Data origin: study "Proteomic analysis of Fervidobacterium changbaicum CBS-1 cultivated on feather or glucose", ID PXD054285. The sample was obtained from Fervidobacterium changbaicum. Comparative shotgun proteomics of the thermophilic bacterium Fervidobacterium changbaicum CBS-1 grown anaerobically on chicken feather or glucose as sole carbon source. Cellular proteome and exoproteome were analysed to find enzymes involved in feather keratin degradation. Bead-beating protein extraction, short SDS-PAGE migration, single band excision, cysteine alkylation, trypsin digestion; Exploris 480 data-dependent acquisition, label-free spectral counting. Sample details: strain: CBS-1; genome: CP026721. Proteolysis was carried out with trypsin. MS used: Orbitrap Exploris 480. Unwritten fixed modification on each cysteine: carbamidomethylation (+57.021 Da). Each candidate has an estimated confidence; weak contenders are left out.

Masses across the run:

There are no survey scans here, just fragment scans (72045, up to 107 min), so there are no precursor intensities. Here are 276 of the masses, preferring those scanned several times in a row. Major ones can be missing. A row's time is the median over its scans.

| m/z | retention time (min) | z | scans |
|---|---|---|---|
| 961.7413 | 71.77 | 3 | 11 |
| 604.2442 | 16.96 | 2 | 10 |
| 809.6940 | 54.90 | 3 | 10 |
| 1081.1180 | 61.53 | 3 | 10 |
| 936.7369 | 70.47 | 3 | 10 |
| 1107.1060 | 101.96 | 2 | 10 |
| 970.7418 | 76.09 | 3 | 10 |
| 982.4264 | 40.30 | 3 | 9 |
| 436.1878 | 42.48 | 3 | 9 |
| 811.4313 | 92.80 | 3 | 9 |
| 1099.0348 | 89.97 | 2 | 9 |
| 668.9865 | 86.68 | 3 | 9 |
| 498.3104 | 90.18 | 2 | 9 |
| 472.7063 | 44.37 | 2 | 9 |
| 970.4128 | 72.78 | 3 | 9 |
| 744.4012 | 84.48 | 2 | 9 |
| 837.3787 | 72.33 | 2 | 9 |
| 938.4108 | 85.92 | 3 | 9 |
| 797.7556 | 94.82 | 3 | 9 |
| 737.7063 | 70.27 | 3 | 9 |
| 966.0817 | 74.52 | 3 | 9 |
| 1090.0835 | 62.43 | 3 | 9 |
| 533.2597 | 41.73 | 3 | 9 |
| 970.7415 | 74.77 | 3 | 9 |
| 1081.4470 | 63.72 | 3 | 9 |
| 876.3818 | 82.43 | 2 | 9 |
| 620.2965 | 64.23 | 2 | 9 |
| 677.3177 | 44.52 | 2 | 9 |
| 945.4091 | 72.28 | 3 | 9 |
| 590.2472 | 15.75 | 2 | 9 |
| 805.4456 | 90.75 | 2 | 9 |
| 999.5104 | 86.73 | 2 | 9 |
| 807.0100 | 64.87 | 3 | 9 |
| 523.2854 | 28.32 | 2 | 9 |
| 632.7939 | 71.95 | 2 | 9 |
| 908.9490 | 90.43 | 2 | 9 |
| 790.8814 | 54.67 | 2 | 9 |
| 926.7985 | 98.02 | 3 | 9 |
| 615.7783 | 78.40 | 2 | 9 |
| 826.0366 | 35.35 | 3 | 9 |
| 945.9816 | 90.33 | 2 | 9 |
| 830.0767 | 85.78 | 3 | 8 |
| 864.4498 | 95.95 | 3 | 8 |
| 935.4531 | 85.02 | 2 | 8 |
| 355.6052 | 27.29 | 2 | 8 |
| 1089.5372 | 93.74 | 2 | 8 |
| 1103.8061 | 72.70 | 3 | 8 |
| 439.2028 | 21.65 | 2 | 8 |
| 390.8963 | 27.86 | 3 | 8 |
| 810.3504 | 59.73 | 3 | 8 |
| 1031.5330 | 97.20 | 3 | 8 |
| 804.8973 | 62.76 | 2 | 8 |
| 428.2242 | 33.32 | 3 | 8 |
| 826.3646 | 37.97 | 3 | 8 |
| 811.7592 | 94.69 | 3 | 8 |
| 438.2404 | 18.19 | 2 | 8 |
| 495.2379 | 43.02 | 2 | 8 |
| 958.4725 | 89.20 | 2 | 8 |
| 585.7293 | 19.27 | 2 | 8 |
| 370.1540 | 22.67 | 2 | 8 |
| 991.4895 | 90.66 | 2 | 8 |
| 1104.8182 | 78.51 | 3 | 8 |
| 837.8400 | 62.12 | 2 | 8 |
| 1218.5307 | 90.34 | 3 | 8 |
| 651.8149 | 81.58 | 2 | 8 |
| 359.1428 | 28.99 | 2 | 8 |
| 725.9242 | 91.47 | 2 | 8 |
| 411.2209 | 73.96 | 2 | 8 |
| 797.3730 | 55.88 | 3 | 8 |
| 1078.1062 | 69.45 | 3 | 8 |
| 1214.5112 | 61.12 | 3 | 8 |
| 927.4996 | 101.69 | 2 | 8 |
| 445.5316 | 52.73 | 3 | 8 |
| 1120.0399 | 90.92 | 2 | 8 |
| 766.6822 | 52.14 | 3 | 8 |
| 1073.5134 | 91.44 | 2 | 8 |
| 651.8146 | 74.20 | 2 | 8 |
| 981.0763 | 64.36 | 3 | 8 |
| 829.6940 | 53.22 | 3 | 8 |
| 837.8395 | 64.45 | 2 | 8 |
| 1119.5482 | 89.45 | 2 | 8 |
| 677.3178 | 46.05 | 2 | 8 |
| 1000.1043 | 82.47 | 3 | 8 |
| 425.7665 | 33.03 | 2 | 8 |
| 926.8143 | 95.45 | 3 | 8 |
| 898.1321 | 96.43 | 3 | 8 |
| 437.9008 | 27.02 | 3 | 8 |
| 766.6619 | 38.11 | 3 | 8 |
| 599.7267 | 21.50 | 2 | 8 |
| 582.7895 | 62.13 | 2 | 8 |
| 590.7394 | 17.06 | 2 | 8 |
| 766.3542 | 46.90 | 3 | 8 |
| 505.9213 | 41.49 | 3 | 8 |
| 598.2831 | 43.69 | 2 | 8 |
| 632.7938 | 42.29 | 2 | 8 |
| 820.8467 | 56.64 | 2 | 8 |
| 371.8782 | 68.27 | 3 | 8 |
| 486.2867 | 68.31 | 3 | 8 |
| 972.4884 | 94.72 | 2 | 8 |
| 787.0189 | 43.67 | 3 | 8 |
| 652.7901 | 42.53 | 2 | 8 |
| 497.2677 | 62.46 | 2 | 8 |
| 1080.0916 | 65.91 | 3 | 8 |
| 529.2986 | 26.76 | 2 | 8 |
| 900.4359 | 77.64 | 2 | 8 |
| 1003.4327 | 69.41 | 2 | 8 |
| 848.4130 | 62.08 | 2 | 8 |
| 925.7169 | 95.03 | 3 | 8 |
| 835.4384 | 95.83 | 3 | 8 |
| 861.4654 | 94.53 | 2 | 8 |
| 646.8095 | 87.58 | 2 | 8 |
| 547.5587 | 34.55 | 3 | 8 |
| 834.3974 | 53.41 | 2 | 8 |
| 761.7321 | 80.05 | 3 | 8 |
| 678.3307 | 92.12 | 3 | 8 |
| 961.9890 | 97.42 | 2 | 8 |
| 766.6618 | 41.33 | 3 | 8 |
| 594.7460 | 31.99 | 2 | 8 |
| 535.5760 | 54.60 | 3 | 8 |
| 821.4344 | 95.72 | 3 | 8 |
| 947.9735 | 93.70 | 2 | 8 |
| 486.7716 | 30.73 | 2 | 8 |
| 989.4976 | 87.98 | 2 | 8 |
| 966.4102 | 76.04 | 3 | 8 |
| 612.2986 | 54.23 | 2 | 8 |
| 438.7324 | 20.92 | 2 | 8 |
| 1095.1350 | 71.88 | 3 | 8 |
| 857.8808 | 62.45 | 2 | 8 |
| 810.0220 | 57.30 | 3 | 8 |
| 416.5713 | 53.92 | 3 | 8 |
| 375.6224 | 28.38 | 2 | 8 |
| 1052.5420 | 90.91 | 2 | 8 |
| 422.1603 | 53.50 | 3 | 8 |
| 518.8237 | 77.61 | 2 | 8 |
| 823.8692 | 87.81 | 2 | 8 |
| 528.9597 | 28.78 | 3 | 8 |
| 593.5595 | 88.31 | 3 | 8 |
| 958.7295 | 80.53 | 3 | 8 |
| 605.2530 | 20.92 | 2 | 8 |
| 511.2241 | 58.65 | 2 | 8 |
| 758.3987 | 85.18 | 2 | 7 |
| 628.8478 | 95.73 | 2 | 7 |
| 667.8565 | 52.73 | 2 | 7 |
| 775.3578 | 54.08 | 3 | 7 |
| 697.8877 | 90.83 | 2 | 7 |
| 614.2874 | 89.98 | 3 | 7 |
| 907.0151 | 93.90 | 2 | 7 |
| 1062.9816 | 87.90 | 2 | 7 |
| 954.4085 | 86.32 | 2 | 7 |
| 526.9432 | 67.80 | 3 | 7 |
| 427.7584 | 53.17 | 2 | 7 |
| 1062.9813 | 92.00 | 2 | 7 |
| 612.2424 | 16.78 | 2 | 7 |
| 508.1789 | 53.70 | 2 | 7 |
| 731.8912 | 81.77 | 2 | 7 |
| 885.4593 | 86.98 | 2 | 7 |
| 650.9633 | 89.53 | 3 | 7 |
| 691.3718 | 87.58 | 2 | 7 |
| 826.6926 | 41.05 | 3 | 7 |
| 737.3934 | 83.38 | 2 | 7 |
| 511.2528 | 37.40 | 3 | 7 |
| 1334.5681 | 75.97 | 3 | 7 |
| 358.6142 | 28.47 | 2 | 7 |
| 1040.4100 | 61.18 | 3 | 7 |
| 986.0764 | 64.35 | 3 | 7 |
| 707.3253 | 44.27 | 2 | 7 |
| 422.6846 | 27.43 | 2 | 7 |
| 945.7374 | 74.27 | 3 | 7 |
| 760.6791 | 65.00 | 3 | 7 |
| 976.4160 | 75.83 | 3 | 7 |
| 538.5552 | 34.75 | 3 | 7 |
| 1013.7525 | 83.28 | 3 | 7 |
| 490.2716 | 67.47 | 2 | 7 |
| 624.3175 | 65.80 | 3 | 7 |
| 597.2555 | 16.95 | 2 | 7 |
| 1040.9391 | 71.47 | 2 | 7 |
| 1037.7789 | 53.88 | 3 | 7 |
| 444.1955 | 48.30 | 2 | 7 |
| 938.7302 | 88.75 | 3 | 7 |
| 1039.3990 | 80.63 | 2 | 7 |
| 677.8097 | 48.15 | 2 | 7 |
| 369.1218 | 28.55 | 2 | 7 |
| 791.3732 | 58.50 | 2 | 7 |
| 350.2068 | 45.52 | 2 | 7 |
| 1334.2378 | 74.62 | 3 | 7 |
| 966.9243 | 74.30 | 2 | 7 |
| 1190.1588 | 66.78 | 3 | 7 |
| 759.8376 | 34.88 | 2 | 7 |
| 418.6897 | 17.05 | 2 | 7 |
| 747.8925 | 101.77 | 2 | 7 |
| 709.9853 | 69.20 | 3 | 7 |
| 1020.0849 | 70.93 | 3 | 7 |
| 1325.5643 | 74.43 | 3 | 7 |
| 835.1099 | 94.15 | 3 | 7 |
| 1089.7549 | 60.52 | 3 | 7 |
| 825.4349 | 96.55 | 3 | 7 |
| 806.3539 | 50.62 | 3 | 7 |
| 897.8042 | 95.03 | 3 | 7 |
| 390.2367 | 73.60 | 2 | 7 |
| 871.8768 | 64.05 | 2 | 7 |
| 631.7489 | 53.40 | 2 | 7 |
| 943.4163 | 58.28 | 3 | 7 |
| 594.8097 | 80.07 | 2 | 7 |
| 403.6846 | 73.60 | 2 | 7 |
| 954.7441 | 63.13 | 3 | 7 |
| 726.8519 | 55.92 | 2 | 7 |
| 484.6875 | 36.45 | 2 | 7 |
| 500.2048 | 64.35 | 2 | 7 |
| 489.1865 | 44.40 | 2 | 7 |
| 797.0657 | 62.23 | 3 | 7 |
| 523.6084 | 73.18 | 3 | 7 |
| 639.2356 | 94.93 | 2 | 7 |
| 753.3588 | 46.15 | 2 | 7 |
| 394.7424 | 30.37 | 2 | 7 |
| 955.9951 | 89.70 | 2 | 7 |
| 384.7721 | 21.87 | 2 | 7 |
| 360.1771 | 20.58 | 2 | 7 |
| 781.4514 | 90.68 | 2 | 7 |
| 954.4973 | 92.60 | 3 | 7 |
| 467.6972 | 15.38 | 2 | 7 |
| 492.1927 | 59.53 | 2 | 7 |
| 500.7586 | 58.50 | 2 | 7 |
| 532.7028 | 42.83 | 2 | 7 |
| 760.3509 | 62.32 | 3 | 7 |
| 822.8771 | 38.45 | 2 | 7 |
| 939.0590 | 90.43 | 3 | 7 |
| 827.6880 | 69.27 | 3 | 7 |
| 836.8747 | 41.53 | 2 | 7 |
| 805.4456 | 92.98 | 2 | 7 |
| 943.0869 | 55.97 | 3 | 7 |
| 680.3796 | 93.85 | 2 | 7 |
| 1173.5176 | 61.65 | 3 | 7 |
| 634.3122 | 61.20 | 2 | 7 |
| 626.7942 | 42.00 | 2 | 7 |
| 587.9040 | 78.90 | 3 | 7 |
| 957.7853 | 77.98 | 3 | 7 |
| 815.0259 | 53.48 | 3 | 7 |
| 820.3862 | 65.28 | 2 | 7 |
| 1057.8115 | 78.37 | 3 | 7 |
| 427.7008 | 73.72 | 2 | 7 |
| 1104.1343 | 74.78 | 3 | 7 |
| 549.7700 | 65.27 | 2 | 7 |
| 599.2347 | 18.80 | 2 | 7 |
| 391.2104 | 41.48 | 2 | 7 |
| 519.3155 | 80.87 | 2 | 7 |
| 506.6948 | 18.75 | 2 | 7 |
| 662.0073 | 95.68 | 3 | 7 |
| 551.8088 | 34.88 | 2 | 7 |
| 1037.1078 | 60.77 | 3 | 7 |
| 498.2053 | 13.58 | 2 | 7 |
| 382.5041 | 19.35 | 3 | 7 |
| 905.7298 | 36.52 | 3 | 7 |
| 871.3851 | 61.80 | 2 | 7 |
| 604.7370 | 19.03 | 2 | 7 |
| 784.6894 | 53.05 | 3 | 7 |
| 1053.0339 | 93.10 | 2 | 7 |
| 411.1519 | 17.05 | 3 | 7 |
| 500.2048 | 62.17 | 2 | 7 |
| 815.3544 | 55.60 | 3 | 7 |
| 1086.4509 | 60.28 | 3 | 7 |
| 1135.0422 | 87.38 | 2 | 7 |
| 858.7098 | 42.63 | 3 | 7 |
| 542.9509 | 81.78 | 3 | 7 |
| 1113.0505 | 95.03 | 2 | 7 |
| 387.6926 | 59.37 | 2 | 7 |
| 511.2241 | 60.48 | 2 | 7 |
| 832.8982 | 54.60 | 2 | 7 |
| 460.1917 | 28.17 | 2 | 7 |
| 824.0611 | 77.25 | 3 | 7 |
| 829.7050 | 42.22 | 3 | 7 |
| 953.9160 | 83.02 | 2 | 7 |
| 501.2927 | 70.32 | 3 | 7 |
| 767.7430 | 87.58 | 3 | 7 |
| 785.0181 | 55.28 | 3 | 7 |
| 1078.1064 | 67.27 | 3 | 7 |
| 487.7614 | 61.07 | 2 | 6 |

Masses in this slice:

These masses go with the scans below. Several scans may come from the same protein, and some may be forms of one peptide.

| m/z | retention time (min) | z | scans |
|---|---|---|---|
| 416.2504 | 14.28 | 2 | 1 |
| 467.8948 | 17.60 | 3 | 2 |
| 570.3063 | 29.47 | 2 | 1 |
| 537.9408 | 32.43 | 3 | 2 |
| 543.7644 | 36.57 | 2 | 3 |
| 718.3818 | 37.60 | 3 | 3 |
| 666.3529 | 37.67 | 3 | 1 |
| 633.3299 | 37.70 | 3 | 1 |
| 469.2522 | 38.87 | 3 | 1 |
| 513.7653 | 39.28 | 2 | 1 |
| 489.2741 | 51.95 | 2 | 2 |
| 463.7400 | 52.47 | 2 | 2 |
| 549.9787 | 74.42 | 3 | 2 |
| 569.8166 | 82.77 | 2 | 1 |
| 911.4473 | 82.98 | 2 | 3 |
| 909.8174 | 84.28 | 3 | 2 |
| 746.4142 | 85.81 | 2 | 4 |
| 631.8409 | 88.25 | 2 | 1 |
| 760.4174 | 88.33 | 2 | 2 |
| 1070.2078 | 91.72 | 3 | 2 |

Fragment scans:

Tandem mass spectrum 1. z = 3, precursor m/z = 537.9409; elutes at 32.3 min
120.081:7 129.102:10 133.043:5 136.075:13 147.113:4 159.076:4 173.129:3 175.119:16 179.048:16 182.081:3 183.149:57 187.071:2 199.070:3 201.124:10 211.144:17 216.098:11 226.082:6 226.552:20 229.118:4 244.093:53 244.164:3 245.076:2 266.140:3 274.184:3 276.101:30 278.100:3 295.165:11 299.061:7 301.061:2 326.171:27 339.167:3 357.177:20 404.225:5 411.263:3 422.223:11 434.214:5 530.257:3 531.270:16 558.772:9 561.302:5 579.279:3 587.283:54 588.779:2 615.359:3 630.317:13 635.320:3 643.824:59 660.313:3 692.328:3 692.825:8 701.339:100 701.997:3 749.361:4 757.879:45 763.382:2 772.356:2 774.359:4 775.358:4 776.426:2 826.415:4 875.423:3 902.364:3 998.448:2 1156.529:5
Possible peptides:
1. PLDLGGSEGRPEATGR, 99%
From: Glutamate dehydrogenase (CBS1_04315, A0ABX5QRC7)
Peak assignments:
m/z 159.076: TG internal
m/z 175.119: y1
m/z 183.149: a2
m/z 187.071: EG internal
m/z 201.124: LD-CO internal
m/z 211.144: b2
m/z 229.118: LD internal
m/z 326.171: b3
m/z 404.225: y4
m/z 422.223: y8(2+)
m/z 530.257: y10(2+)
m/z 531.270: b11-H2O(2+)
m/z 558.772: y11(2+)
m/z 587.283: y12(2+)
m/z 630.317: y6
m/z 643.824: y13(2+)
m/z 692.328: y14-H2O(2+)
m/z 692.825: y14-NH3(2+)
m/z 701.339: y14(2+)
m/z 749.361: y15-NH3(2+)
m/z 757.879: y15(2+)
m/z 826.415: y8-NH3
m/z 1156.529: y12-NH3

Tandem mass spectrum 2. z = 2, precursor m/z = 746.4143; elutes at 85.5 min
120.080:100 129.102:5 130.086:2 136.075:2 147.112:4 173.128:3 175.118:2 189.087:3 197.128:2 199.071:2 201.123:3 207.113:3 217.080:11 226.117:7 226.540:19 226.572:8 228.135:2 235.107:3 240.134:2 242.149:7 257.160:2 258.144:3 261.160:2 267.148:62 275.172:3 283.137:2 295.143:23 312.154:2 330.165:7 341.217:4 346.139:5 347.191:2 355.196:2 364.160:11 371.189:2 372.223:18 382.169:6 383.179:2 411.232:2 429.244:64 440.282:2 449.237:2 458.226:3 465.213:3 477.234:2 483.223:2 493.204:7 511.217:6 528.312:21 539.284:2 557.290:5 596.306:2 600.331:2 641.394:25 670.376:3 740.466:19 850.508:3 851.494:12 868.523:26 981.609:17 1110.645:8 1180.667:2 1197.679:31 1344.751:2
Possible peptides:
1. FFSEIQVLVGPQK, 99%
From: Glutamate dehydrogenase (CBS1_04315, A0ABX5QRC7)
Peak assignments:
m/z 120.080: imm F
m/z 129.102: y1-H2O
m/z 130.086: y1-NH3
m/z 147.112: y1
m/z 189.087: SE-CO internal
m/z 199.071: SE-H2O internal
m/z 207.113: FS-CO internal
m/z 217.080: SE internal
m/z 226.117: PQ internal
m/z 228.135: QV internal
m/z 235.107: FS internal
m/z 242.149: IQ internal
m/z 257.160: y2-H2O
m/z 258.144: y2-NH3
m/z 267.148: a2
m/z 275.172: y2
m/z 283.137: GPQ internal
m/z 295.143: b2
m/z 312.154: SEI-H2O internal
m/z 330.165: SEI internal
m/z 341.217: IQV internal
m/z 355.196: y3-NH3
m/z 364.160: b3-H2O
m/z 371.189: EIQ internal
m/z 372.223: y3
m/z 411.232: y4-H2O
m/z 429.244: y4
m/z 440.282: QVLV internal
m/z 458.226: SEIQ internal
m/z 477.234: FSEI internal
m/z 483.223: a4
m/z 493.204: b4-H2O
m/z 511.217: b4
m/z 528.312: y5
m/z 641.394: y6
m/z 740.466: y7
m/z 851.494: y8-NH3
m/z 868.523: y8
m/z 981.609: y9
m/z 1110.645: y10
m/z 1197.679: y11
m/z 1344.751: y12

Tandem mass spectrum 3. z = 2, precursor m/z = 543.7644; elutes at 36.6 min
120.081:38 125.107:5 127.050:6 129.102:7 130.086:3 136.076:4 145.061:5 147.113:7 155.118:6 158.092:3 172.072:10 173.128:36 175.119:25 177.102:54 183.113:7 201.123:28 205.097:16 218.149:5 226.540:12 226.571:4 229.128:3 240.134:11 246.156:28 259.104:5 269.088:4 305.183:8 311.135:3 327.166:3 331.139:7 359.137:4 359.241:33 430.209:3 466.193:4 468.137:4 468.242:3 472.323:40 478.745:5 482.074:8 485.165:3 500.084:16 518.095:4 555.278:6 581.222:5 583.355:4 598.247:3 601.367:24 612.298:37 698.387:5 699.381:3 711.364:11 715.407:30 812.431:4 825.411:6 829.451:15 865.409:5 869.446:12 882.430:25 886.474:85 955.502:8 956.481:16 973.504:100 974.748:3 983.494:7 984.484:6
Possible peptides:
1. GFGNVGSYSAK, 99%
From: Glutamate dehydrogenase (CBS1_04315, A0ABX5QRC7)
Peak assignments:
m/z 120.081: imm F
m/z 129.102: y1-H2O
m/z 130.086: y1-NH3
m/z 136.076: imm Y
m/z 147.113: y1
m/z 177.102: a2
m/z 201.123: y2-NH3
m/z 205.097: b2
m/z 218.149: y2
m/z 305.183: y3
m/z 359.137: b4-NH3
m/z 468.242: y4
m/z 555.278: y5
m/z 612.298: y6
m/z 711.364: y7
m/z 825.411: y8
m/z 865.409: y9-NH3
m/z 882.430: y9

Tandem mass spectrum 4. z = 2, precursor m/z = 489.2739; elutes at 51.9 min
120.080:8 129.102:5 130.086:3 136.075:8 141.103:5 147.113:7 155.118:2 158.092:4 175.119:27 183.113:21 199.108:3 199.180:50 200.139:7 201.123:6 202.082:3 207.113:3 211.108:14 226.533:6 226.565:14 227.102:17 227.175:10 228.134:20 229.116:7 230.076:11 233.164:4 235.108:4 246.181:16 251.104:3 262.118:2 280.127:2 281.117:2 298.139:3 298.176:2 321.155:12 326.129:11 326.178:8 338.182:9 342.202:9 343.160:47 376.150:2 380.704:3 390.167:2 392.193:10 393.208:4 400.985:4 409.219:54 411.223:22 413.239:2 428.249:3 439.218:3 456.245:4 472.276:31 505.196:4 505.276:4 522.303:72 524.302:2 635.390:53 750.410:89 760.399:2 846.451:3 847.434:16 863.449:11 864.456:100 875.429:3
Possible peptides:
1. INDLIAYR, 99%
From: Glutamate dehydrogenase (CBS1_04315, A0ABX5QRC7)
Peak assignments:
m/z 136.075: imm Y
m/z 158.092: y1-NH3
m/z 175.119: y1
m/z 199.180: LI-CO internal
m/z 200.139: a2
m/z 201.123: DL-CO internal
m/z 202.082: ND-CO internal
m/z 207.113: AY-CO internal
m/z 211.108: b2-NH3
m/z 227.175: LI internal
m/z 228.134: b2
m/z 229.116: DL internal
m/z 230.076: ND internal
m/z 235.108: AY internal
m/z 321.155: y2-NH3
m/z 338.182: y2
m/z 342.202: DLI internal
m/z 343.160: b3
m/z 392.193: y3-NH3
m/z 409.219: y3
m/z 413.239: DLIA internal
m/z 428.249: a4
m/z 439.218: b4-NH3
m/z 456.245: b4
m/z 505.276: y4-NH3
m/z 522.303: y4
m/z 635.390: y5
m/z 750.410: y6
m/z 846.451: y7-H2O
m/z 847.434: y7-NH3
m/z 864.456: y7

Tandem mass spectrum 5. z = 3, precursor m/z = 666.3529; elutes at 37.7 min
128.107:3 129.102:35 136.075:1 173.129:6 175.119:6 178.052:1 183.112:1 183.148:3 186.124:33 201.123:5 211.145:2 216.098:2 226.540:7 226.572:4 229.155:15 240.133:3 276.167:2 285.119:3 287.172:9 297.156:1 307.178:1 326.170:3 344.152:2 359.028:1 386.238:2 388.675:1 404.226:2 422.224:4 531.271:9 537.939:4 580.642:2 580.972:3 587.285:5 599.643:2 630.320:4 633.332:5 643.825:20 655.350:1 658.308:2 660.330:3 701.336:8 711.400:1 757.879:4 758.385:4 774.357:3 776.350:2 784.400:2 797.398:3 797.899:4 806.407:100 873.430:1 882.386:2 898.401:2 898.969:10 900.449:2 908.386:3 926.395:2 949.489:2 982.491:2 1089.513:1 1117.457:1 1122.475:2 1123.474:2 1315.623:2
Compared with scan 1, this peptide measures about 385.24 Da heavier. Shared peaks include scan 1's y1, y4, y6, y8(2+), y12(2+), y13(2+), y14(2+) and y15(2+). Moved by the same mass: scan 1's b3 to 711.400 (b7 here).
Possible peptides:
1. VTGKPLDLGGSEGRPEATGR, 99%
From: Glutamate dehydrogenase (CBS1_04315, A0ABX5QRC7)
Peak assignments:
m/z 173.129: a2
m/z 175.119: y1
m/z 183.112: b2-H2O
m/z 183.148: PL-CO internal
m/z 186.124: GK internal
m/z 201.123: b2
m/z 211.145: PL internal
m/z 240.133: b3-H2O
m/z 287.172: TGK internal
m/z 326.170: PLD internal
m/z 386.238: b4
m/z 404.226: y4
m/z 422.224: y8(2+)
m/z 580.642: y17(3+)
m/z 580.972: y17(3+)+i
m/z 587.285: y12(2+)
m/z 599.643: y18(3+)
m/z 630.320: y6
m/z 633.332: y19(3+)
m/z 643.825: y13(2+)
m/z 701.336: y14(2+)
m/z 711.400: b7
m/z 757.879: y15(2+)
m/z 758.385: y15(2+)+i
m/z 797.398: y16-H2O(2+)
m/z 797.899: y16-NH3(2+)
m/z 806.407: y16(2+)
m/z 898.969: y18(2+)
m/z 949.489: y19(2+)

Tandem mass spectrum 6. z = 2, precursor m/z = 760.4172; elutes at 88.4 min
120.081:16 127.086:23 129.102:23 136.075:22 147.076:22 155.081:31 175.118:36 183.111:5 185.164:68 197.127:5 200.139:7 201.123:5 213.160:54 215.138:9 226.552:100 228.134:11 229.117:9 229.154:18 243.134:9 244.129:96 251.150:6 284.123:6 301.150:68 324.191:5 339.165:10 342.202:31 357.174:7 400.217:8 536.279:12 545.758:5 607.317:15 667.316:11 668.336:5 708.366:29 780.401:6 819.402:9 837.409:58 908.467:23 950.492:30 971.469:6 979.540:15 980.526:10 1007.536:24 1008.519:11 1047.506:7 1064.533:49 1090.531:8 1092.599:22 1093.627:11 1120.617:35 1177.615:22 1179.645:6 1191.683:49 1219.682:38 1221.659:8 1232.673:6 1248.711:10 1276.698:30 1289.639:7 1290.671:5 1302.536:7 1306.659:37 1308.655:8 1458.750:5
Possible peptides:
1. RFFSEIQVLVGPQ, 99%
From: Glutamate dehydrogenase (CBS1_04315, A0ABX5QRC7)
Peak assignments:
m/z 120.081: imm F
m/z 147.076: y1
m/z 244.129: y2
m/z 284.123: y3-NH3
m/z 301.150: y3
m/z 400.217: y4
m/z 667.316: b5
m/z 780.401: b6
m/z 908.467: b7
m/z 979.540: a8
m/z 1007.536: b8
m/z 1120.617: b9
m/z 1191.683: a10
m/z 1219.682: b10
m/z 1248.711: a11
m/z 1276.698: b11
Further peaks fit a co-eluting peptide: LVELNIETAFVDR, 2+, precursor 759.91. Ions: y1 175.118, b2 213.160, b3 342.202, y4 536.279, y5 607.317, y6 708.366, y7 837.409, y8 950.492, y9 1064.533, y10 1177.615, y11 1306.659

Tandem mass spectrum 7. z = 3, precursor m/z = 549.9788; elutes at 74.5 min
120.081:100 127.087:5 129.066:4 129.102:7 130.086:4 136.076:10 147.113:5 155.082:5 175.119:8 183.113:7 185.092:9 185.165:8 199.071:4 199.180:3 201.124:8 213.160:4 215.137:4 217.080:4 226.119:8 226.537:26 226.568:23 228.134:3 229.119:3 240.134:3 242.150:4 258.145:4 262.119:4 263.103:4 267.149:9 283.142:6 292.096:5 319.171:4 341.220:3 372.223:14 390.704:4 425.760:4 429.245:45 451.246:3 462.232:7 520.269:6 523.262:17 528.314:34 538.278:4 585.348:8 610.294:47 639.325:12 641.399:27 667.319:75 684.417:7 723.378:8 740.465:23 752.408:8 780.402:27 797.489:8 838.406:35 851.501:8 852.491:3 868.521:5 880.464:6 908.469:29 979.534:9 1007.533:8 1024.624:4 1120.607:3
Relative to scan 6, this peptide measures about 128.09 Da heavier. The peaks in common include scan 6's b5, b6, b7, b8 and b9. Shifted by that mass: scan 6's y2 to 372.223 (y3 here), y3 to 429.245 (y4 here), y4 to 528.314 (y5 here).
Possible peptides:
1. RFFSEIQVLVGPQK, 99%
From: Glutamate dehydrogenase (CBS1_04315, A0ABX5QRC7)
Peak assignments:
m/z 120.081: imm F
m/z 127.087: GP-CO internal
m/z 129.102: y1-H2O
m/z 130.086: y1-NH3
m/z 147.113: y1
m/z 155.082: GP internal
m/z 185.165: VL-CO internal
m/z 199.071: SE-H2O internal
m/z 213.160: VL internal
m/z 217.080: SE internal
m/z 226.119: PQ internal
m/z 228.134: QV internal
m/z 242.150: IQ internal
m/z 258.145: y2-NH3
m/z 283.142: GPQ internal
m/z 341.220: IQV internal
m/z 372.223: y3
m/z 390.704: b6(2+)
m/z 429.245: y4
m/z 451.246: b3
m/z 520.269: b4-H2O
m/z 528.314: y5
m/z 538.278: b4
m/z 639.325: a5
m/z 641.399: y6
m/z 667.319: b5
m/z 740.465: y7
m/z 752.408: a6
m/z 780.402: b6
m/z 851.501: y8-NH3
m/z 868.521: y8
m/z 880.464: a7
m/z 908.469: b7
m/z 979.534: a8
m/z 1007.533: b8
m/z 1120.607: b9

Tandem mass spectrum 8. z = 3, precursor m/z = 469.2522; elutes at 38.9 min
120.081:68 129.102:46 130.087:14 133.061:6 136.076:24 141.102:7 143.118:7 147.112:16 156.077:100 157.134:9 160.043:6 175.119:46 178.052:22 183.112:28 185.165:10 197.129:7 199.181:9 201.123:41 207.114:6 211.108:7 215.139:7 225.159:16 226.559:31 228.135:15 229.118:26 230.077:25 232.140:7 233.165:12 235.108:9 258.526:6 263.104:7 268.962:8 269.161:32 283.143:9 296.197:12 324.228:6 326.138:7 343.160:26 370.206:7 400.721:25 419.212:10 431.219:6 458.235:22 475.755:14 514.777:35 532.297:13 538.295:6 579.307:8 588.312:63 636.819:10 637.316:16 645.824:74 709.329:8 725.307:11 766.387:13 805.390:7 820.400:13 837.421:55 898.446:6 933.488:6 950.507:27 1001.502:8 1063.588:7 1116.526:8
Against scan 4, the neutral mass is about 428.20 Da heavier. Shared peaks include that scan's b2 and b3. Shifted by that mass: scan 4's y2 to 766.387 (y6 here), y3 to 837.421 (y7 here), y4 to 950.507 (y8 here), y5 to 1063.588 (y9 here).
Possible peptides:
1. INDLIAYRDANK, 99%
From: Glutamate dehydrogenase (CBS1_04315, A0ABX5QRC7)
Peak assignments:
m/z 129.102: y1-H2O
m/z 130.087: y1-NH3
m/z 136.076: imm Y
m/z 147.112: y1
m/z 211.108: b2-NH3
m/z 228.135: b2
m/z 326.138: b3-NH3
m/z 343.160: b3
m/z 419.212: y7(2+)
m/z 475.755: y8(2+)
m/z 532.297: y9(2+)
m/z 766.387: y6
m/z 820.400: y7-NH3
m/z 837.421: y7
m/z 933.488: y8-NH3
m/z 950.507: y8
m/z 1063.588: y9

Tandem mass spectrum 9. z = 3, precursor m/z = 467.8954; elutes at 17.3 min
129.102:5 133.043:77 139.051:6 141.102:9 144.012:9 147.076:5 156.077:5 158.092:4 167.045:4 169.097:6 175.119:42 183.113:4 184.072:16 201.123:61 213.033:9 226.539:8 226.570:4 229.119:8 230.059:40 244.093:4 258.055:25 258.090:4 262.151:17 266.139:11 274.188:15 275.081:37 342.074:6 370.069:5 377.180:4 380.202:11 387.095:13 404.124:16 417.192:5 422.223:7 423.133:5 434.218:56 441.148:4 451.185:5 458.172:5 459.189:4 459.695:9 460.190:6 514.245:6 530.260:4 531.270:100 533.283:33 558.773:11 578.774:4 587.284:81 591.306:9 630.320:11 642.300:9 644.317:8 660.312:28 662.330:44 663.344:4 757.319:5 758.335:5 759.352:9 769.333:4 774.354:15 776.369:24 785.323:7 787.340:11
Relative to scan 1, the neutral mass is about 210.14 Da lighter. Shared peaks include scan 1's y1, y6, y8(2+), y10(2+), y11(2+) and y12(2+).
Possible peptides:
1. DLGGSEGRPEATGR, 75%
From: Glutamate dehydrogenase (CBS1_04315, A0ABX5QRC7), if the peptide is right
Peak assignments:
m/z 158.092: y1-NH3
m/z 175.119: y1
m/z 201.123: a2
m/z 229.119: b2
m/z 422.223: y8(2+)
m/z 530.260: y10(2+)
m/z 558.773: y11(2+)
m/z 578.774: y12-NH3(2+)
m/z 587.284: y12(2+)
m/z 630.320: y6

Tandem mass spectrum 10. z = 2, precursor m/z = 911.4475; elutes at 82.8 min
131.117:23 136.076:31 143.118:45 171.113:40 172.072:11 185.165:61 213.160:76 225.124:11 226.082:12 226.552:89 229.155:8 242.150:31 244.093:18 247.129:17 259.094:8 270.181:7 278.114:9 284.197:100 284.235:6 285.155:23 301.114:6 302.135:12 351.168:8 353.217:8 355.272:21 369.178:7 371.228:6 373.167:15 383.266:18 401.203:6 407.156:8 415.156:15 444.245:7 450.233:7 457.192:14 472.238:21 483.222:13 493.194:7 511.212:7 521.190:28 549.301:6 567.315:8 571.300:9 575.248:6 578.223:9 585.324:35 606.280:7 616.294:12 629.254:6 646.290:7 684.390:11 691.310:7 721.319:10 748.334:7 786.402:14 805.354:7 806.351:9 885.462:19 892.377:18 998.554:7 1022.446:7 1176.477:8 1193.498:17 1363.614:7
Possible peptides:
1. IVAVSDVSGGIYNENGLD, 45%
2. IVAVSDVSGGLYNENGLD, 45%
These differ only by I and L, which have the same mass.
From: Glutamate dehydrogenase (CBS1_04315, A0ABX5QRC7)
Peak assignments (first sequence):
m/z 136.076: imm Y
m/z 185.165: a2
m/z 213.160: b2
m/z 247.129: y2
m/z 270.181: VAV internal
m/z 284.197: b3
m/z 285.155: NGL internal
m/z 301.114: ENG internal
m/z 302.135: VSD internal
m/z 355.272: a4
m/z 383.266: b4
m/z 401.203: VSDV internal
m/z 407.156: YNE internal
m/z 415.156: NENG internal
m/z 567.315: b6-H2O
m/z 585.324: b6
m/z 684.390: b7
m/z 885.462: b10
m/z 998.554: b11

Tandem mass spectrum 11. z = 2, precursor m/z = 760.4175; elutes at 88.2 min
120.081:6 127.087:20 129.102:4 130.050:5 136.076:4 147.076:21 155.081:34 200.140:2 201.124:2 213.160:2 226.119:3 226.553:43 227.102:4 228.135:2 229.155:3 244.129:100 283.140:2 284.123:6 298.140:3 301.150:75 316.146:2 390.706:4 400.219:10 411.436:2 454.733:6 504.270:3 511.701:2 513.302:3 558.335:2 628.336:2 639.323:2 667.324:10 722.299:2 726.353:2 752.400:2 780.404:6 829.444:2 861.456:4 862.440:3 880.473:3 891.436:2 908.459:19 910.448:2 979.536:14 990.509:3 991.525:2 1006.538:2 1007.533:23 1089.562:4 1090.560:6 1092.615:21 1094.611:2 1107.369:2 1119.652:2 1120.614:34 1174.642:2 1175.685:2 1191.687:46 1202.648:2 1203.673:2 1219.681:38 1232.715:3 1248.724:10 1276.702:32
The same precursor as scan 6 and at about the same time. The peaks in common include scan 6's b8, b9, b10, b11, y1, y2, y3 and y4.
Possible peptides:
1. RFFSEIQVLVGPQ, 99%
From: Glutamate dehydrogenase (CBS1_04315, A0ABX5QRC7)
Peak assignments:
m/z 120.081: imm F
m/z 127.087: GP-CO internal
m/z 130.050: y1-NH3
m/z 147.076: y1
m/z 155.081: GP internal
m/z 200.140: QV-CO internal
m/z 213.160: VL internal
m/z 226.119: y2-H2O
m/z 227.102: y2-NH3
m/z 228.135: QV internal
m/z 244.129: y2
m/z 283.140: y3-H2O
m/z 284.123: y3-NH3
m/z 301.150: y3
m/z 390.706: b6(2+)
m/z 400.219: y4
m/z 454.733: b7(2+)
m/z 504.270: b8(2+)
m/z 513.302: y5
m/z 639.323: a5
m/z 667.324: b5
m/z 780.404: b6
m/z 880.473: a7
m/z 891.436: b7-NH3
m/z 908.459: b7
m/z 979.536: a8
m/z 990.509: b8-NH3
m/z 1007.533: b8
m/z 1092.615: a9
m/z 1120.614: b9
m/z 1191.687: a10
m/z 1202.648: b10-NH3
m/z 1219.681: b10
m/z 1276.702: b11

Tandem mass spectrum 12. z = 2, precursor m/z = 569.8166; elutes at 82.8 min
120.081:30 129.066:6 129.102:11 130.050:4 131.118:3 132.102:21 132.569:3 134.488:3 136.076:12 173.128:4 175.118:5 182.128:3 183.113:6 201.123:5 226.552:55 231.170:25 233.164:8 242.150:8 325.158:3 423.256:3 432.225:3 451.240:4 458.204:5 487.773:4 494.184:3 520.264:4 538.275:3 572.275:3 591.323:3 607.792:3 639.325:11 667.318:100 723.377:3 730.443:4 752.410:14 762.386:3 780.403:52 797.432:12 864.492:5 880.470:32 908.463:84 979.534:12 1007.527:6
Compared with scan 6, the neutral mass is about 381.20 Da lighter. Recurring here: scan 6's b5, b6, b7 and b8.
Possible peptides:
1. RFFSEIQVL, 99%
From: Glutamate dehydrogenase (CBS1_04315, A0ABX5QRC7)
Peak assignments:
m/z 120.081: imm F
m/z 132.102: y1
m/z 231.170: y2
m/z 242.150: IQ internal
m/z 325.158: b5-H2O(2+)
m/z 423.256: a3
m/z 451.240: b3
m/z 520.264: b4-H2O
m/z 538.275: b4
m/z 639.325: a5
m/z 667.318: b5
m/z 752.410: a6
m/z 762.386: b6-H2O
m/z 780.403: b6
m/z 880.470: a7
m/z 908.463: b7
m/z 979.534: a8
m/z 1007.527: b8

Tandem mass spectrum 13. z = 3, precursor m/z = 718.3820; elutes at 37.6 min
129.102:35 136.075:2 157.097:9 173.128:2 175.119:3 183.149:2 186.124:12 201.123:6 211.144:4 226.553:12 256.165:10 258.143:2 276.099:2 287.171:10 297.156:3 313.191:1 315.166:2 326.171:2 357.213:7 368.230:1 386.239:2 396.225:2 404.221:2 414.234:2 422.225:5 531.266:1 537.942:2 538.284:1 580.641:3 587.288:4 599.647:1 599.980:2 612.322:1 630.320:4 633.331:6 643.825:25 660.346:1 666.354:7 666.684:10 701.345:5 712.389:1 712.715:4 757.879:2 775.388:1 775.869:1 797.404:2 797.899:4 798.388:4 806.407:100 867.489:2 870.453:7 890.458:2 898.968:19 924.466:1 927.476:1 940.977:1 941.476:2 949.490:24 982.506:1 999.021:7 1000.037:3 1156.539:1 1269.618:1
Relative to scan 5, the neutral mass is about 156.09 Da heavier. The peaks in common include that scan's y12(2+), y13(2+), y14(2+), y15(2+), y16(2+), y18(2+), y19(2+) and y19(3+). Shifted by that mass: scan 5's b2 to 357.213 (b4 here), b7 to 867.489 (b9 here).
Possible peptides:
1. GVVTGKPLDLGGSEGRPEATGR, 99%
From: Glutamate dehydrogenase (CBS1_04315, A0ABX5QRC7)
Peak assignments:
m/z 129.102: a2
m/z 157.097: b2
m/z 173.128: VT-CO internal
m/z 175.119: y1
m/z 183.149: PL-CO internal
m/z 186.124: GK internal
m/z 201.123: VT internal
m/z 211.144: PL internal
m/z 256.165: b3
m/z 258.143: VTG internal
m/z 287.171: TGK internal
m/z 315.166: LGGS internal
m/z 326.171: PLD internal
m/z 357.213: b4
m/z 386.239: a5
m/z 396.225: b5-H2O
m/z 404.221: y4
m/z 414.234: b5
m/z 422.225: y8(2+)
m/z 587.288: y12(2+)
m/z 630.320: y6
m/z 633.331: y19(3+)
m/z 643.825: y13(2+)
m/z 666.354: y20(3+)
m/z 666.684: y20(3+)+i
m/z 701.345: y14(2+)
m/z 757.879: y15(2+)
m/z 797.404: y16-H2O(2+)
m/z 797.899: y16-NH3(2+)
m/z 806.407: y16(2+)
m/z 867.489: b9
m/z 870.453: y17(2+)
m/z 890.458: y18-NH3(2+)
m/z 898.968: y18(2+)
m/z 940.977: y19-NH3(2+)
m/z 941.476: y19-NH3(2+)+i
m/z 949.490: y19(2+)
m/z 999.021: y20(2+)
m/z 1156.539: y12-NH3
m/z 1269.618: y13-NH3

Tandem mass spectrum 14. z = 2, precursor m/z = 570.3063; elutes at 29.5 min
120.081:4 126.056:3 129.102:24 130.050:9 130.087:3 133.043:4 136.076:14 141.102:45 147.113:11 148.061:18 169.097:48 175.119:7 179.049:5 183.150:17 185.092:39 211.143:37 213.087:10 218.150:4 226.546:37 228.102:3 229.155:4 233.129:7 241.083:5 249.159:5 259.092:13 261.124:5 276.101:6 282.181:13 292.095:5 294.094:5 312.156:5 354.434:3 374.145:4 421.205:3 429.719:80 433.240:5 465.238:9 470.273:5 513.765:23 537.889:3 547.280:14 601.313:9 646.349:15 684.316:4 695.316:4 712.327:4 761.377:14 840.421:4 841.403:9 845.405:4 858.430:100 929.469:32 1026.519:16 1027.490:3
Possible peptides:
1. IPAPDVNTNAK, 99%
From: Glutamate dehydrogenase (CBS1_04315, A0ABX5QRC7)
Peak assignments:
m/z 129.102: y1-H2O
m/z 130.087: y1-NH3
m/z 141.102: PA-CO internal
m/z 147.113: y1
m/z 169.097: PA internal
m/z 183.150: a2
m/z 185.092: PD-CO internal
m/z 211.143: b2
m/z 213.087: PD internal
m/z 218.150: y2
m/z 282.181: b3
m/z 312.156: PDV internal
m/z 421.205: y8-NH3(2+)
m/z 429.719: y8(2+)
m/z 433.240: y4
m/z 465.238: y9(2+)
m/z 513.765: y10(2+)
m/z 547.280: y5
m/z 646.349: y6
m/z 761.377: y7
m/z 840.421: y8-H2O
m/z 841.403: y8-NH3
m/z 858.430: y8
m/z 929.469: y9
m/z 1026.519: y10

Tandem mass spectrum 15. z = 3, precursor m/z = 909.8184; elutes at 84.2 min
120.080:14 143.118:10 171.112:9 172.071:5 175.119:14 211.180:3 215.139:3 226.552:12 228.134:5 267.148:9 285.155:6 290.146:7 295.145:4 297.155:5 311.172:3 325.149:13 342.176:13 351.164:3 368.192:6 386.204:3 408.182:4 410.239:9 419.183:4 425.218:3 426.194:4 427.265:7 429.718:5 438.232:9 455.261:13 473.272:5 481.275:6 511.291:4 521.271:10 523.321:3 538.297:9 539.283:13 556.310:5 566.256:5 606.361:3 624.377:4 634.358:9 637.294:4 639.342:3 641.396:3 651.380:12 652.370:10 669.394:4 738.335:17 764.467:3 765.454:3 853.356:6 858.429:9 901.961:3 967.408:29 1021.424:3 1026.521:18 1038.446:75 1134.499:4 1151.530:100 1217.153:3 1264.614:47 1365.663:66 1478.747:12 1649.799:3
Compared with scan 14, this peptide measures about 1587.84 Da heavier. Shared peaks include scan 14's y8, y8(2+) and y10.
Possible peptides:
1. FFSEIQVLVGPQKDIPAPDVNTNAK, 60%
From: Glutamate dehydrogenase (CBS1_04315, A0ABX5QRC7), if the peptide is right
Peak assignments:
m/z 120.080: imm F
m/z 267.148: a2
m/z 295.145: b2
m/z 429.718: y8(2+)
m/z 858.429: y8
m/z 1026.521: y10
m/z 1217.153: y23(2+)
Further peaks fit a co-eluting peptide: GIGNLTIIANDTAFEDR, 2+, precursor 910.46. Ions: b2 171.112, y1 175.119, b3 228.134, y2 290.146, b4 342.176, b5 455.261, b6 556.310, y4 566.256, y5 637.294, b7 669.394, y8 967.408, y9 1038.446, y10 1151.530, y11 1264.614, y12 1365.663, y13 1478.747

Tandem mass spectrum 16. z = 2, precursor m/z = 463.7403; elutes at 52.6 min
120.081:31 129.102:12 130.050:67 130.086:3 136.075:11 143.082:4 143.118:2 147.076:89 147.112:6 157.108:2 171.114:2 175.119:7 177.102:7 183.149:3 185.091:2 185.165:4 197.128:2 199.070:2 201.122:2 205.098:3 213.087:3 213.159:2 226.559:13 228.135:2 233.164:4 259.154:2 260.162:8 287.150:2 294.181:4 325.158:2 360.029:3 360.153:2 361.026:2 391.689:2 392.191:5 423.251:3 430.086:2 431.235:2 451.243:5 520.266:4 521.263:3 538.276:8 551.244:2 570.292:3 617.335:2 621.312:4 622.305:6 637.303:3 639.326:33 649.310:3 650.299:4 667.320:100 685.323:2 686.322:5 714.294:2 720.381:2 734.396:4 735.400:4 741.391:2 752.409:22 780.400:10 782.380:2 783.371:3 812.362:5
Against scan 12, the neutral mass is about 212.15 Da lighter. Recurring here: scan 12's b3, b4, b5 and b6.
Possible peptides:
1. RFFSEIQ, 85%
From: Glutamate dehydrogenase (CBS1_04315, A0ABX5QRC7)
Peak assignments:
m/z 120.081: imm F
m/z 130.050: y1-NH3
m/z 147.076: y1
m/z 260.162: y2
m/z 287.150: b2-NH3
m/z 325.158: b5-H2O(2+)
m/z 423.251: a3
m/z 451.243: b3
m/z 520.266: b4-H2O
m/z 538.276: b4
m/z 639.326: a5
m/z 649.310: b5-H2O
m/z 650.299: b5-NH3
m/z 667.320: b5
m/z 752.409: a6
m/z 780.400: b6

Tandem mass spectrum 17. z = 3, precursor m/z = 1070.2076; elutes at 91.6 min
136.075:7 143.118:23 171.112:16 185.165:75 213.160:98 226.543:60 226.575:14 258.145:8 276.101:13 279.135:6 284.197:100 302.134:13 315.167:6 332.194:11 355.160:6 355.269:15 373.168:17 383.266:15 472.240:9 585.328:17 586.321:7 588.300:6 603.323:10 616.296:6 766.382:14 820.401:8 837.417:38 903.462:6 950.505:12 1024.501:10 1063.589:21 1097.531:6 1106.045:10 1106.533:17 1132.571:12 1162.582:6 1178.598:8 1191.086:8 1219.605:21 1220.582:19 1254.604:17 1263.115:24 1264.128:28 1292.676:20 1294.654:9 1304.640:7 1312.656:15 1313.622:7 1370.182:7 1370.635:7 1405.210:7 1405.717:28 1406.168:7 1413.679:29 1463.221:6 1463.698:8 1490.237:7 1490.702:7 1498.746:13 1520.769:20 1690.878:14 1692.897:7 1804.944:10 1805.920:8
Against scan 8, the neutral mass is about 1802.87 Da heavier. The peaks in common include that scan's y6, y7, y8 and y9.
Possible peptides:
1. IVAVSDVSGGLYNENGLDINDLIAYRDANK, 99%
From: Glutamate dehydrogenase (CBS1_04315, A0ABX5QRC7)
Peak assignments:
m/z 136.075: imm Y
m/z 143.118: VA-CO internal
m/z 171.112: VA internal
m/z 185.165: a2
m/z 213.160: b2
m/z 258.145: AVS internal
m/z 284.197: b3
m/z 302.134: VSD internal
m/z 315.167: y3-NH3
m/z 332.194: y3
m/z 355.269: a4
m/z 383.266: b4
m/z 585.328: b6
m/z 603.323: y5
m/z 766.382: y6
m/z 820.401: y7-NH3
m/z 837.417: y7
m/z 950.505: y8
m/z 1024.501: y18(2+)
m/z 1063.589: y9
m/z 1097.531: y19-NH3(2+)
m/z 1106.045: y19(2+)
m/z 1162.582: y20(2+)
m/z 1178.598: y10
m/z 1191.086: y21(2+)
m/z 1219.605: y22(2+)
m/z 1254.604: y23-NH3(2+)
m/z 1263.115: y23(2+)
m/z 1292.676: y11
m/z 1312.656: y24(2+)
m/z 1370.182: y25(2+)
m/z 1413.679: y26(2+)
m/z 1463.221: y27(2+)
m/z 1490.237: y28-NH3(2+)
m/z 1498.746: y28(2+)
m/z 1520.769: y13
m/z 1690.878: y15
m/z 1804.944: y16

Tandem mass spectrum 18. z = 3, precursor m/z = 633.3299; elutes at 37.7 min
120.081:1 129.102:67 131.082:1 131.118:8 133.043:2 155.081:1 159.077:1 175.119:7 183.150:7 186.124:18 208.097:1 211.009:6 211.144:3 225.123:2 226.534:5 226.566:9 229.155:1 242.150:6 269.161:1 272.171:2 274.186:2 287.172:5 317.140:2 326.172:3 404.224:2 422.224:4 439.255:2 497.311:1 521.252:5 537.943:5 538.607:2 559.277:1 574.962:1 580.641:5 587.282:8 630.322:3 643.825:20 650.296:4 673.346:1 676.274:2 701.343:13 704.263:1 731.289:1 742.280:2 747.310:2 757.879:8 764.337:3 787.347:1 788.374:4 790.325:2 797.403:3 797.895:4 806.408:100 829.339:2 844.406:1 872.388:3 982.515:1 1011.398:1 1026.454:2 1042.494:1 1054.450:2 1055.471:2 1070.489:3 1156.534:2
Against scan 5, this peptide measures about 99.07 Da lighter. Shared peaks include scan 5's y6, y8(2+), y12(2+), y13(2+), y14(2+), y15(2+), y16(2+) and y17(3+). Shifted by that mass: that scan's b4 to 287.172 (b3 here).
Possible peptides:
1. TGKPLDLGGSEGRPEATGR, 99%
From: Glutamate dehydrogenase (CBS1_04315, A0ABX5QRC7)
Peak assignments:
m/z 131.082: a2
m/z 159.077: b2
m/z 175.119: y1
m/z 183.150: PL-CO internal
m/z 186.124: GK internal
m/z 211.144: PL internal
m/z 269.161: b3-H2O
m/z 287.172: b3
m/z 326.172: PLD internal
m/z 404.224: y4
m/z 422.224: y8(2+)
m/z 439.255: PLDL internal
m/z 497.311: b5
m/z 521.252: y10-H2O(2+)
m/z 537.943: y16(3+)
m/z 580.641: y17(3+)
m/z 587.282: y12(2+)
m/z 630.322: y6
m/z 643.825: y13(2+)
m/z 701.343: y14(2+)
m/z 757.879: y15(2+)
m/z 797.403: y16-H2O(2+)
m/z 797.895: y16-NH3(2+)
m/z 806.408: y16(2+)
m/z 1042.494: y10-NH3
m/z 1156.534: y12-NH3

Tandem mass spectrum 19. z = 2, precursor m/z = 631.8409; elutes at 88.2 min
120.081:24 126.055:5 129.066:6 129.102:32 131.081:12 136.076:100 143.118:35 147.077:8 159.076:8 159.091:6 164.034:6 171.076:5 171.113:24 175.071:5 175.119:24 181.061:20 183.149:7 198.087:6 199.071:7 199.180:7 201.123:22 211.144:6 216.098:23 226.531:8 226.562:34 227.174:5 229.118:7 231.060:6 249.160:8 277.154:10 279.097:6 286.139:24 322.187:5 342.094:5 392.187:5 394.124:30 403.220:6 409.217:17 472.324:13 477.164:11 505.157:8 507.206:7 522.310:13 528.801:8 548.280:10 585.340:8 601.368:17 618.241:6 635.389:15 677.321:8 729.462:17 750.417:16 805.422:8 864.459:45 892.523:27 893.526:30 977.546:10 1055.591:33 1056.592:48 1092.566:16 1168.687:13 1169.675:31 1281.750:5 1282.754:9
Compared with scan 4, the neutral mass is about 285.13 Da heavier. Shared peaks include scan 4's y1, y3, y4, y5, y6 and y7.
Possible peptides:
1. GLDINDLIAYR, 99%
From: Glutamate dehydrogenase (CBS1_04315, A0ABX5QRC7)
Peak assignments:
m/z 136.076: imm Y
m/z 143.118: a2
m/z 171.113: b2
m/z 175.119: y1
m/z 286.139: b3
m/z 392.187: y3-NH3
m/z 409.217: y3
m/z 522.310: y4
m/z 635.389: y5
m/z 750.417: y6
m/z 864.459: y7
m/z 977.546: y8
m/z 1092.566: y9

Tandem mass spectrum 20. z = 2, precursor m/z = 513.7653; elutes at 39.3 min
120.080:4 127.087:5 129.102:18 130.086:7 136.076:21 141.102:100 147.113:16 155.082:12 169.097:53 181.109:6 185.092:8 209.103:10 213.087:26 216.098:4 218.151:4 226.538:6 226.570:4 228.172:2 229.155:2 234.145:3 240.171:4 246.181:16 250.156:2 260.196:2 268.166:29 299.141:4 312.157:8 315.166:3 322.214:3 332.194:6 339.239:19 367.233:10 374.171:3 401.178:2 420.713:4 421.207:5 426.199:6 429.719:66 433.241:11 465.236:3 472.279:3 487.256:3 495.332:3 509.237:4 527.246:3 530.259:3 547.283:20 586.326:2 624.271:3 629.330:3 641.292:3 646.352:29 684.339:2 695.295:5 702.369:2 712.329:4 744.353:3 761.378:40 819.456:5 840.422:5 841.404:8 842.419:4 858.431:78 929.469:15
Relative to scan 14, this peptide measures about 113.08 Da lighter. Shared peaks include scan 14's y4, y5, y6, y7, y8, y8(2+), y9 and y9(2+). Moved by the same mass: that scan's b3 to 169.097 (b2 here).
Possible peptides:
1. PAPDVNTNAK, 99%
From: Glutamate dehydrogenase (CBS1_04315, A0ABX5QRC7)
Peak assignments:
m/z 129.102: y1-H2O
m/z 130.086: y1-NH3
m/z 141.102: a2
m/z 147.113: y1
m/z 169.097: b2
m/z 185.092: PD-CO internal
m/z 213.087: PD internal
m/z 216.098: NT internal
m/z 218.151: y2
m/z 312.157: PDV internal
m/z 315.166: y3-NH3
m/z 332.194: y3
m/z 401.178: NTNA internal
m/z 420.713: y8-H2O(2+)
m/z 421.207: y8-NH3(2+)
m/z 426.199: PDVN internal
m/z 429.719: y8(2+)
m/z 433.241: y4
m/z 465.236: y9(2+)
m/z 527.246: PDVNT internal
m/z 530.259: y5-NH3
m/z 547.283: y5
m/z 629.330: y6-NH3
m/z 641.292: PDVNTN internal
m/z 646.352: y6
m/z 744.353: y7-NH3
m/z 761.378: y7
m/z 840.422: y8-H2O
m/z 841.404: y8-NH3
m/z 858.431: y8
m/z 929.469: y9

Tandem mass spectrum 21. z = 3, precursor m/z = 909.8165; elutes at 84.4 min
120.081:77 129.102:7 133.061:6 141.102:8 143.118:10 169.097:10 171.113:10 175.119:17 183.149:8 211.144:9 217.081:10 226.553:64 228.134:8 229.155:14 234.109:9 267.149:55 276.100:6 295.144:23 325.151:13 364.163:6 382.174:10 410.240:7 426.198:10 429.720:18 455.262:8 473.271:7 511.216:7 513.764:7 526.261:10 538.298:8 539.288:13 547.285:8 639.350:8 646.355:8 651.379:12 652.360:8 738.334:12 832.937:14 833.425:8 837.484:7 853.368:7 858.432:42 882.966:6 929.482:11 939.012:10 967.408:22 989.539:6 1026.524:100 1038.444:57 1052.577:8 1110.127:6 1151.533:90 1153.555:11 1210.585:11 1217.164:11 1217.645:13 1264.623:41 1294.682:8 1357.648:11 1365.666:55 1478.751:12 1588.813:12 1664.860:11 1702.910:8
Relative to scan 2, the neutral mass is about 1235.61 Da heavier. Recurring here: that scan's b2 and b4. Moved by the same mass: scan 2's y4 to 1664.860 (y16 here).
Possible peptides:
1. FFSEIQVLVGPQKDIPAPDVNTNAK, 99%
From: Glutamate dehydrogenase (CBS1_04315, A0ABX5QRC7)
Peak assignments:
m/z 120.081: imm F
m/z 129.102: y1-H2O
m/z 141.102: PA-CO internal
m/z 169.097: PA internal
m/z 183.149: IP-CO internal
m/z 211.144: IP internal
m/z 217.081: SE internal
m/z 267.149: a2
m/z 295.144: b2
m/z 364.163: b3-H2O
m/z 382.174: b3
m/z 426.198: PDVN internal
m/z 429.720: y8(2+)
m/z 511.216: b4
m/z 513.764: y10(2+)
m/z 547.285: y5
m/z 646.355: y6
m/z 832.937: y16(2+)
m/z 833.425: b7-H2O
m/z 858.432: y8
m/z 929.482: y9
m/z 939.012: y18(2+)
m/z 1026.524: y10
m/z 1052.577: y20(2+)
m/z 1217.164: y23(2+)
m/z 1217.645: b11
m/z 1664.860: y16
Further peaks fit a co-eluting peptide: GIGNLTIIANDTAFEDR, 2+, precursor 910.46. Ions: b2 171.113, y1 175.119, b3 228.134, b5 455.262, y7 853.368, y8 967.408, y9 1038.444, y10 1151.533, y11 1264.623, y12 1365.666, y13 1478.751

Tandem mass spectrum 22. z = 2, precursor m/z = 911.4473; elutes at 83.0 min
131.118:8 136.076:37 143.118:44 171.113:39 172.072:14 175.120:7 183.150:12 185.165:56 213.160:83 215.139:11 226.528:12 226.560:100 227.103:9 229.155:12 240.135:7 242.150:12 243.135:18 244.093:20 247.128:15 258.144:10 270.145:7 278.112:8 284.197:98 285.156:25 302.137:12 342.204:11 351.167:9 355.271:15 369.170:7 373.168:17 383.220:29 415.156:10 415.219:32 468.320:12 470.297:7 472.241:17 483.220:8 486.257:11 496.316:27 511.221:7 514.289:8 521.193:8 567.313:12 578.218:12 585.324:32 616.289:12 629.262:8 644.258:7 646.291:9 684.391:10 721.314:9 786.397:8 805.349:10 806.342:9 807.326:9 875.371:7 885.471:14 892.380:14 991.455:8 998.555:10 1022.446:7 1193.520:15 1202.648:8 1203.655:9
Possible peptides:
1. IVAVSDVSGGIYNENGLD, 45%
2. IVAVSDVSGGLYNENGLD, 45%
These differ only by I and L, which have the same mass.
From: Glutamate dehydrogenase (CBS1_04315, A0ABX5QRC7)
Peak assignments (first sequence):
m/z 136.076: imm Y
m/z 185.165: a2
m/z 213.160: b2
m/z 240.135: AVS-H2O internal
m/z 247.128: y2
m/z 258.144: AVS internal
m/z 284.197: b3
m/z 285.156: NGL internal
m/z 302.137: VSD internal
m/z 373.168: AVSD internal
m/z 415.156: NENG internal
m/z 470.297: b5
m/z 567.313: b6-H2O
m/z 585.324: b6
m/z 644.258: y6-NH3
m/z 684.391: b7
m/z 885.471: b10
m/z 998.555: b11

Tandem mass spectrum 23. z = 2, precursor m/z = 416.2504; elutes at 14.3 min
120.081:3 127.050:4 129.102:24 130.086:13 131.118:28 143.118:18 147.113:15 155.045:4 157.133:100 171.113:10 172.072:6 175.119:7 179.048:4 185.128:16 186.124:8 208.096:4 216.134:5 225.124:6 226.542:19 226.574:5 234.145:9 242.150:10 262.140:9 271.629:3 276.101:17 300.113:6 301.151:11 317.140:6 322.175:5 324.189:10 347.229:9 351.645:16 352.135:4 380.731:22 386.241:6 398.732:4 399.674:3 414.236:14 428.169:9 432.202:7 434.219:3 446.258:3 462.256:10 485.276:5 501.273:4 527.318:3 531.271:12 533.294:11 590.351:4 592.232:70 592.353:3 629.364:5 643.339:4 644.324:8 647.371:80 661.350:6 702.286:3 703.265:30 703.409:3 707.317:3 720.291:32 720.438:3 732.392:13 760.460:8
Possible peptides:
1. ALGKDISK, 99%
From: Glutamate dehydrogenase (CBS1_04315, A0ABX5QRC7)
Peak assignments:
m/z 129.102: y1-H2O
m/z 130.086: y1-NH3
m/z 147.113: y1
m/z 157.133: a2
m/z 185.128: b2
m/z 216.134: y2-H2O
m/z 234.145: y2
m/z 242.150: b3
m/z 301.151: GKD internal
m/z 324.189: y6(2+)
m/z 347.229: y3
m/z 380.731: y7(2+)
m/z 414.236: LGKD internal
m/z 462.256: y4
m/z 485.276: b5
m/z 590.351: y5
m/z 629.364: y6-H2O
m/z 647.371: y6
m/z 760.460: y7

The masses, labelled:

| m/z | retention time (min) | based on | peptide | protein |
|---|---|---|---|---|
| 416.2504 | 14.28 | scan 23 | ALGKDISK | Glutamate dehydrogenase (A0ABX5QRC7) |
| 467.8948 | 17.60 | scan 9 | DLGGSEGRPEATGR (uncertain) | Glutamate dehydrogenase (A0ABX5QRC7), if the peptide is right |
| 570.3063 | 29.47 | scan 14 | IPAPDVNTNAK | Glutamate dehydrogenase (A0ABX5QRC7) |
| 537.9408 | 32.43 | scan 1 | PLDLGGSEGRPEATGR | Glutamate dehydrogenase (A0ABX5QRC7) |
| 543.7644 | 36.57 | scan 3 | GFGNVGSYSAK | Glutamate dehydrogenase (A0ABX5QRC7) |
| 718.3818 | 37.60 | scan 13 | GVVTGKPLDLGGSEGRPEATGR | Glutamate dehydrogenase (A0ABX5QRC7) |
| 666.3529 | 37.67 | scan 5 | VTGKPLDLGGSEGRPEATGR | Glutamate dehydrogenase (A0ABX5QRC7) |
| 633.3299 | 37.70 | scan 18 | TGKPLDLGGSEGRPEATGR | Glutamate dehydrogenase (A0ABX5QRC7) |
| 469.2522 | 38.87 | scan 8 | INDLIAYRDANK | Glutamate dehydrogenase (A0ABX5QRC7) |
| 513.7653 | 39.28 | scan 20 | PAPDVNTNAK | Glutamate dehydrogenase (A0ABX5QRC7) |
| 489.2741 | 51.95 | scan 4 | INDLIAYR | Glutamate dehydrogenase (A0ABX5QRC7) |
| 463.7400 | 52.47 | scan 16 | RFFSEIQ | Glutamate dehydrogenase (A0ABX5QRC7) |
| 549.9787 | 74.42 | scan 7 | RFFSEIQVLVGPQK | Glutamate dehydrogenase (A0ABX5QRC7) |
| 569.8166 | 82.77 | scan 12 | RFFSEIQVL | Glutamate dehydrogenase (A0ABX5QRC7) |
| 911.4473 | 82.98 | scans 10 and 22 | IVAVSDVSGGIYNENGLD (I or L uncertain) | Glutamate dehydrogenase (A0ABX5QRC7) |
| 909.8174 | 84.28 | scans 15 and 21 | FFSEIQVLVGPQKDIPAPDVNTNAK | Glutamate dehydrogenase (A0ABX5QRC7) |
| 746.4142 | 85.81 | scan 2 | FFSEIQVLVGPQK | Glutamate dehydrogenase (A0ABX5QRC7) |
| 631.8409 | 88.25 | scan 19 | GLDINDLIAYR | Glutamate dehydrogenase (A0ABX5QRC7) |
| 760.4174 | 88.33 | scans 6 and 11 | RFFSEIQVLVGPQ | Glutamate dehydrogenase (A0ABX5QRC7) |
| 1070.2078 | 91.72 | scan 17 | IVAVSDVSGGLYNENGLDINDLIAYRDANK | Glutamate dehydrogenase (A0ABX5QRC7) |

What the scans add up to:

- Scans 1, 2, 3, 4, 5, 6, 7, 8, 10, 11, 12, 13, 14, 16, 17, 18, 19, 20, 21, 22 and 23: 19 peptides of Glutamate dehydrogenase (CBS1_04315, A0ABX5QRC7). These scans cover residues 135-160, 179-200, 212-219, 226-236 and 246-275 of its 427 residues. Scans 9 and 15 may belong here too.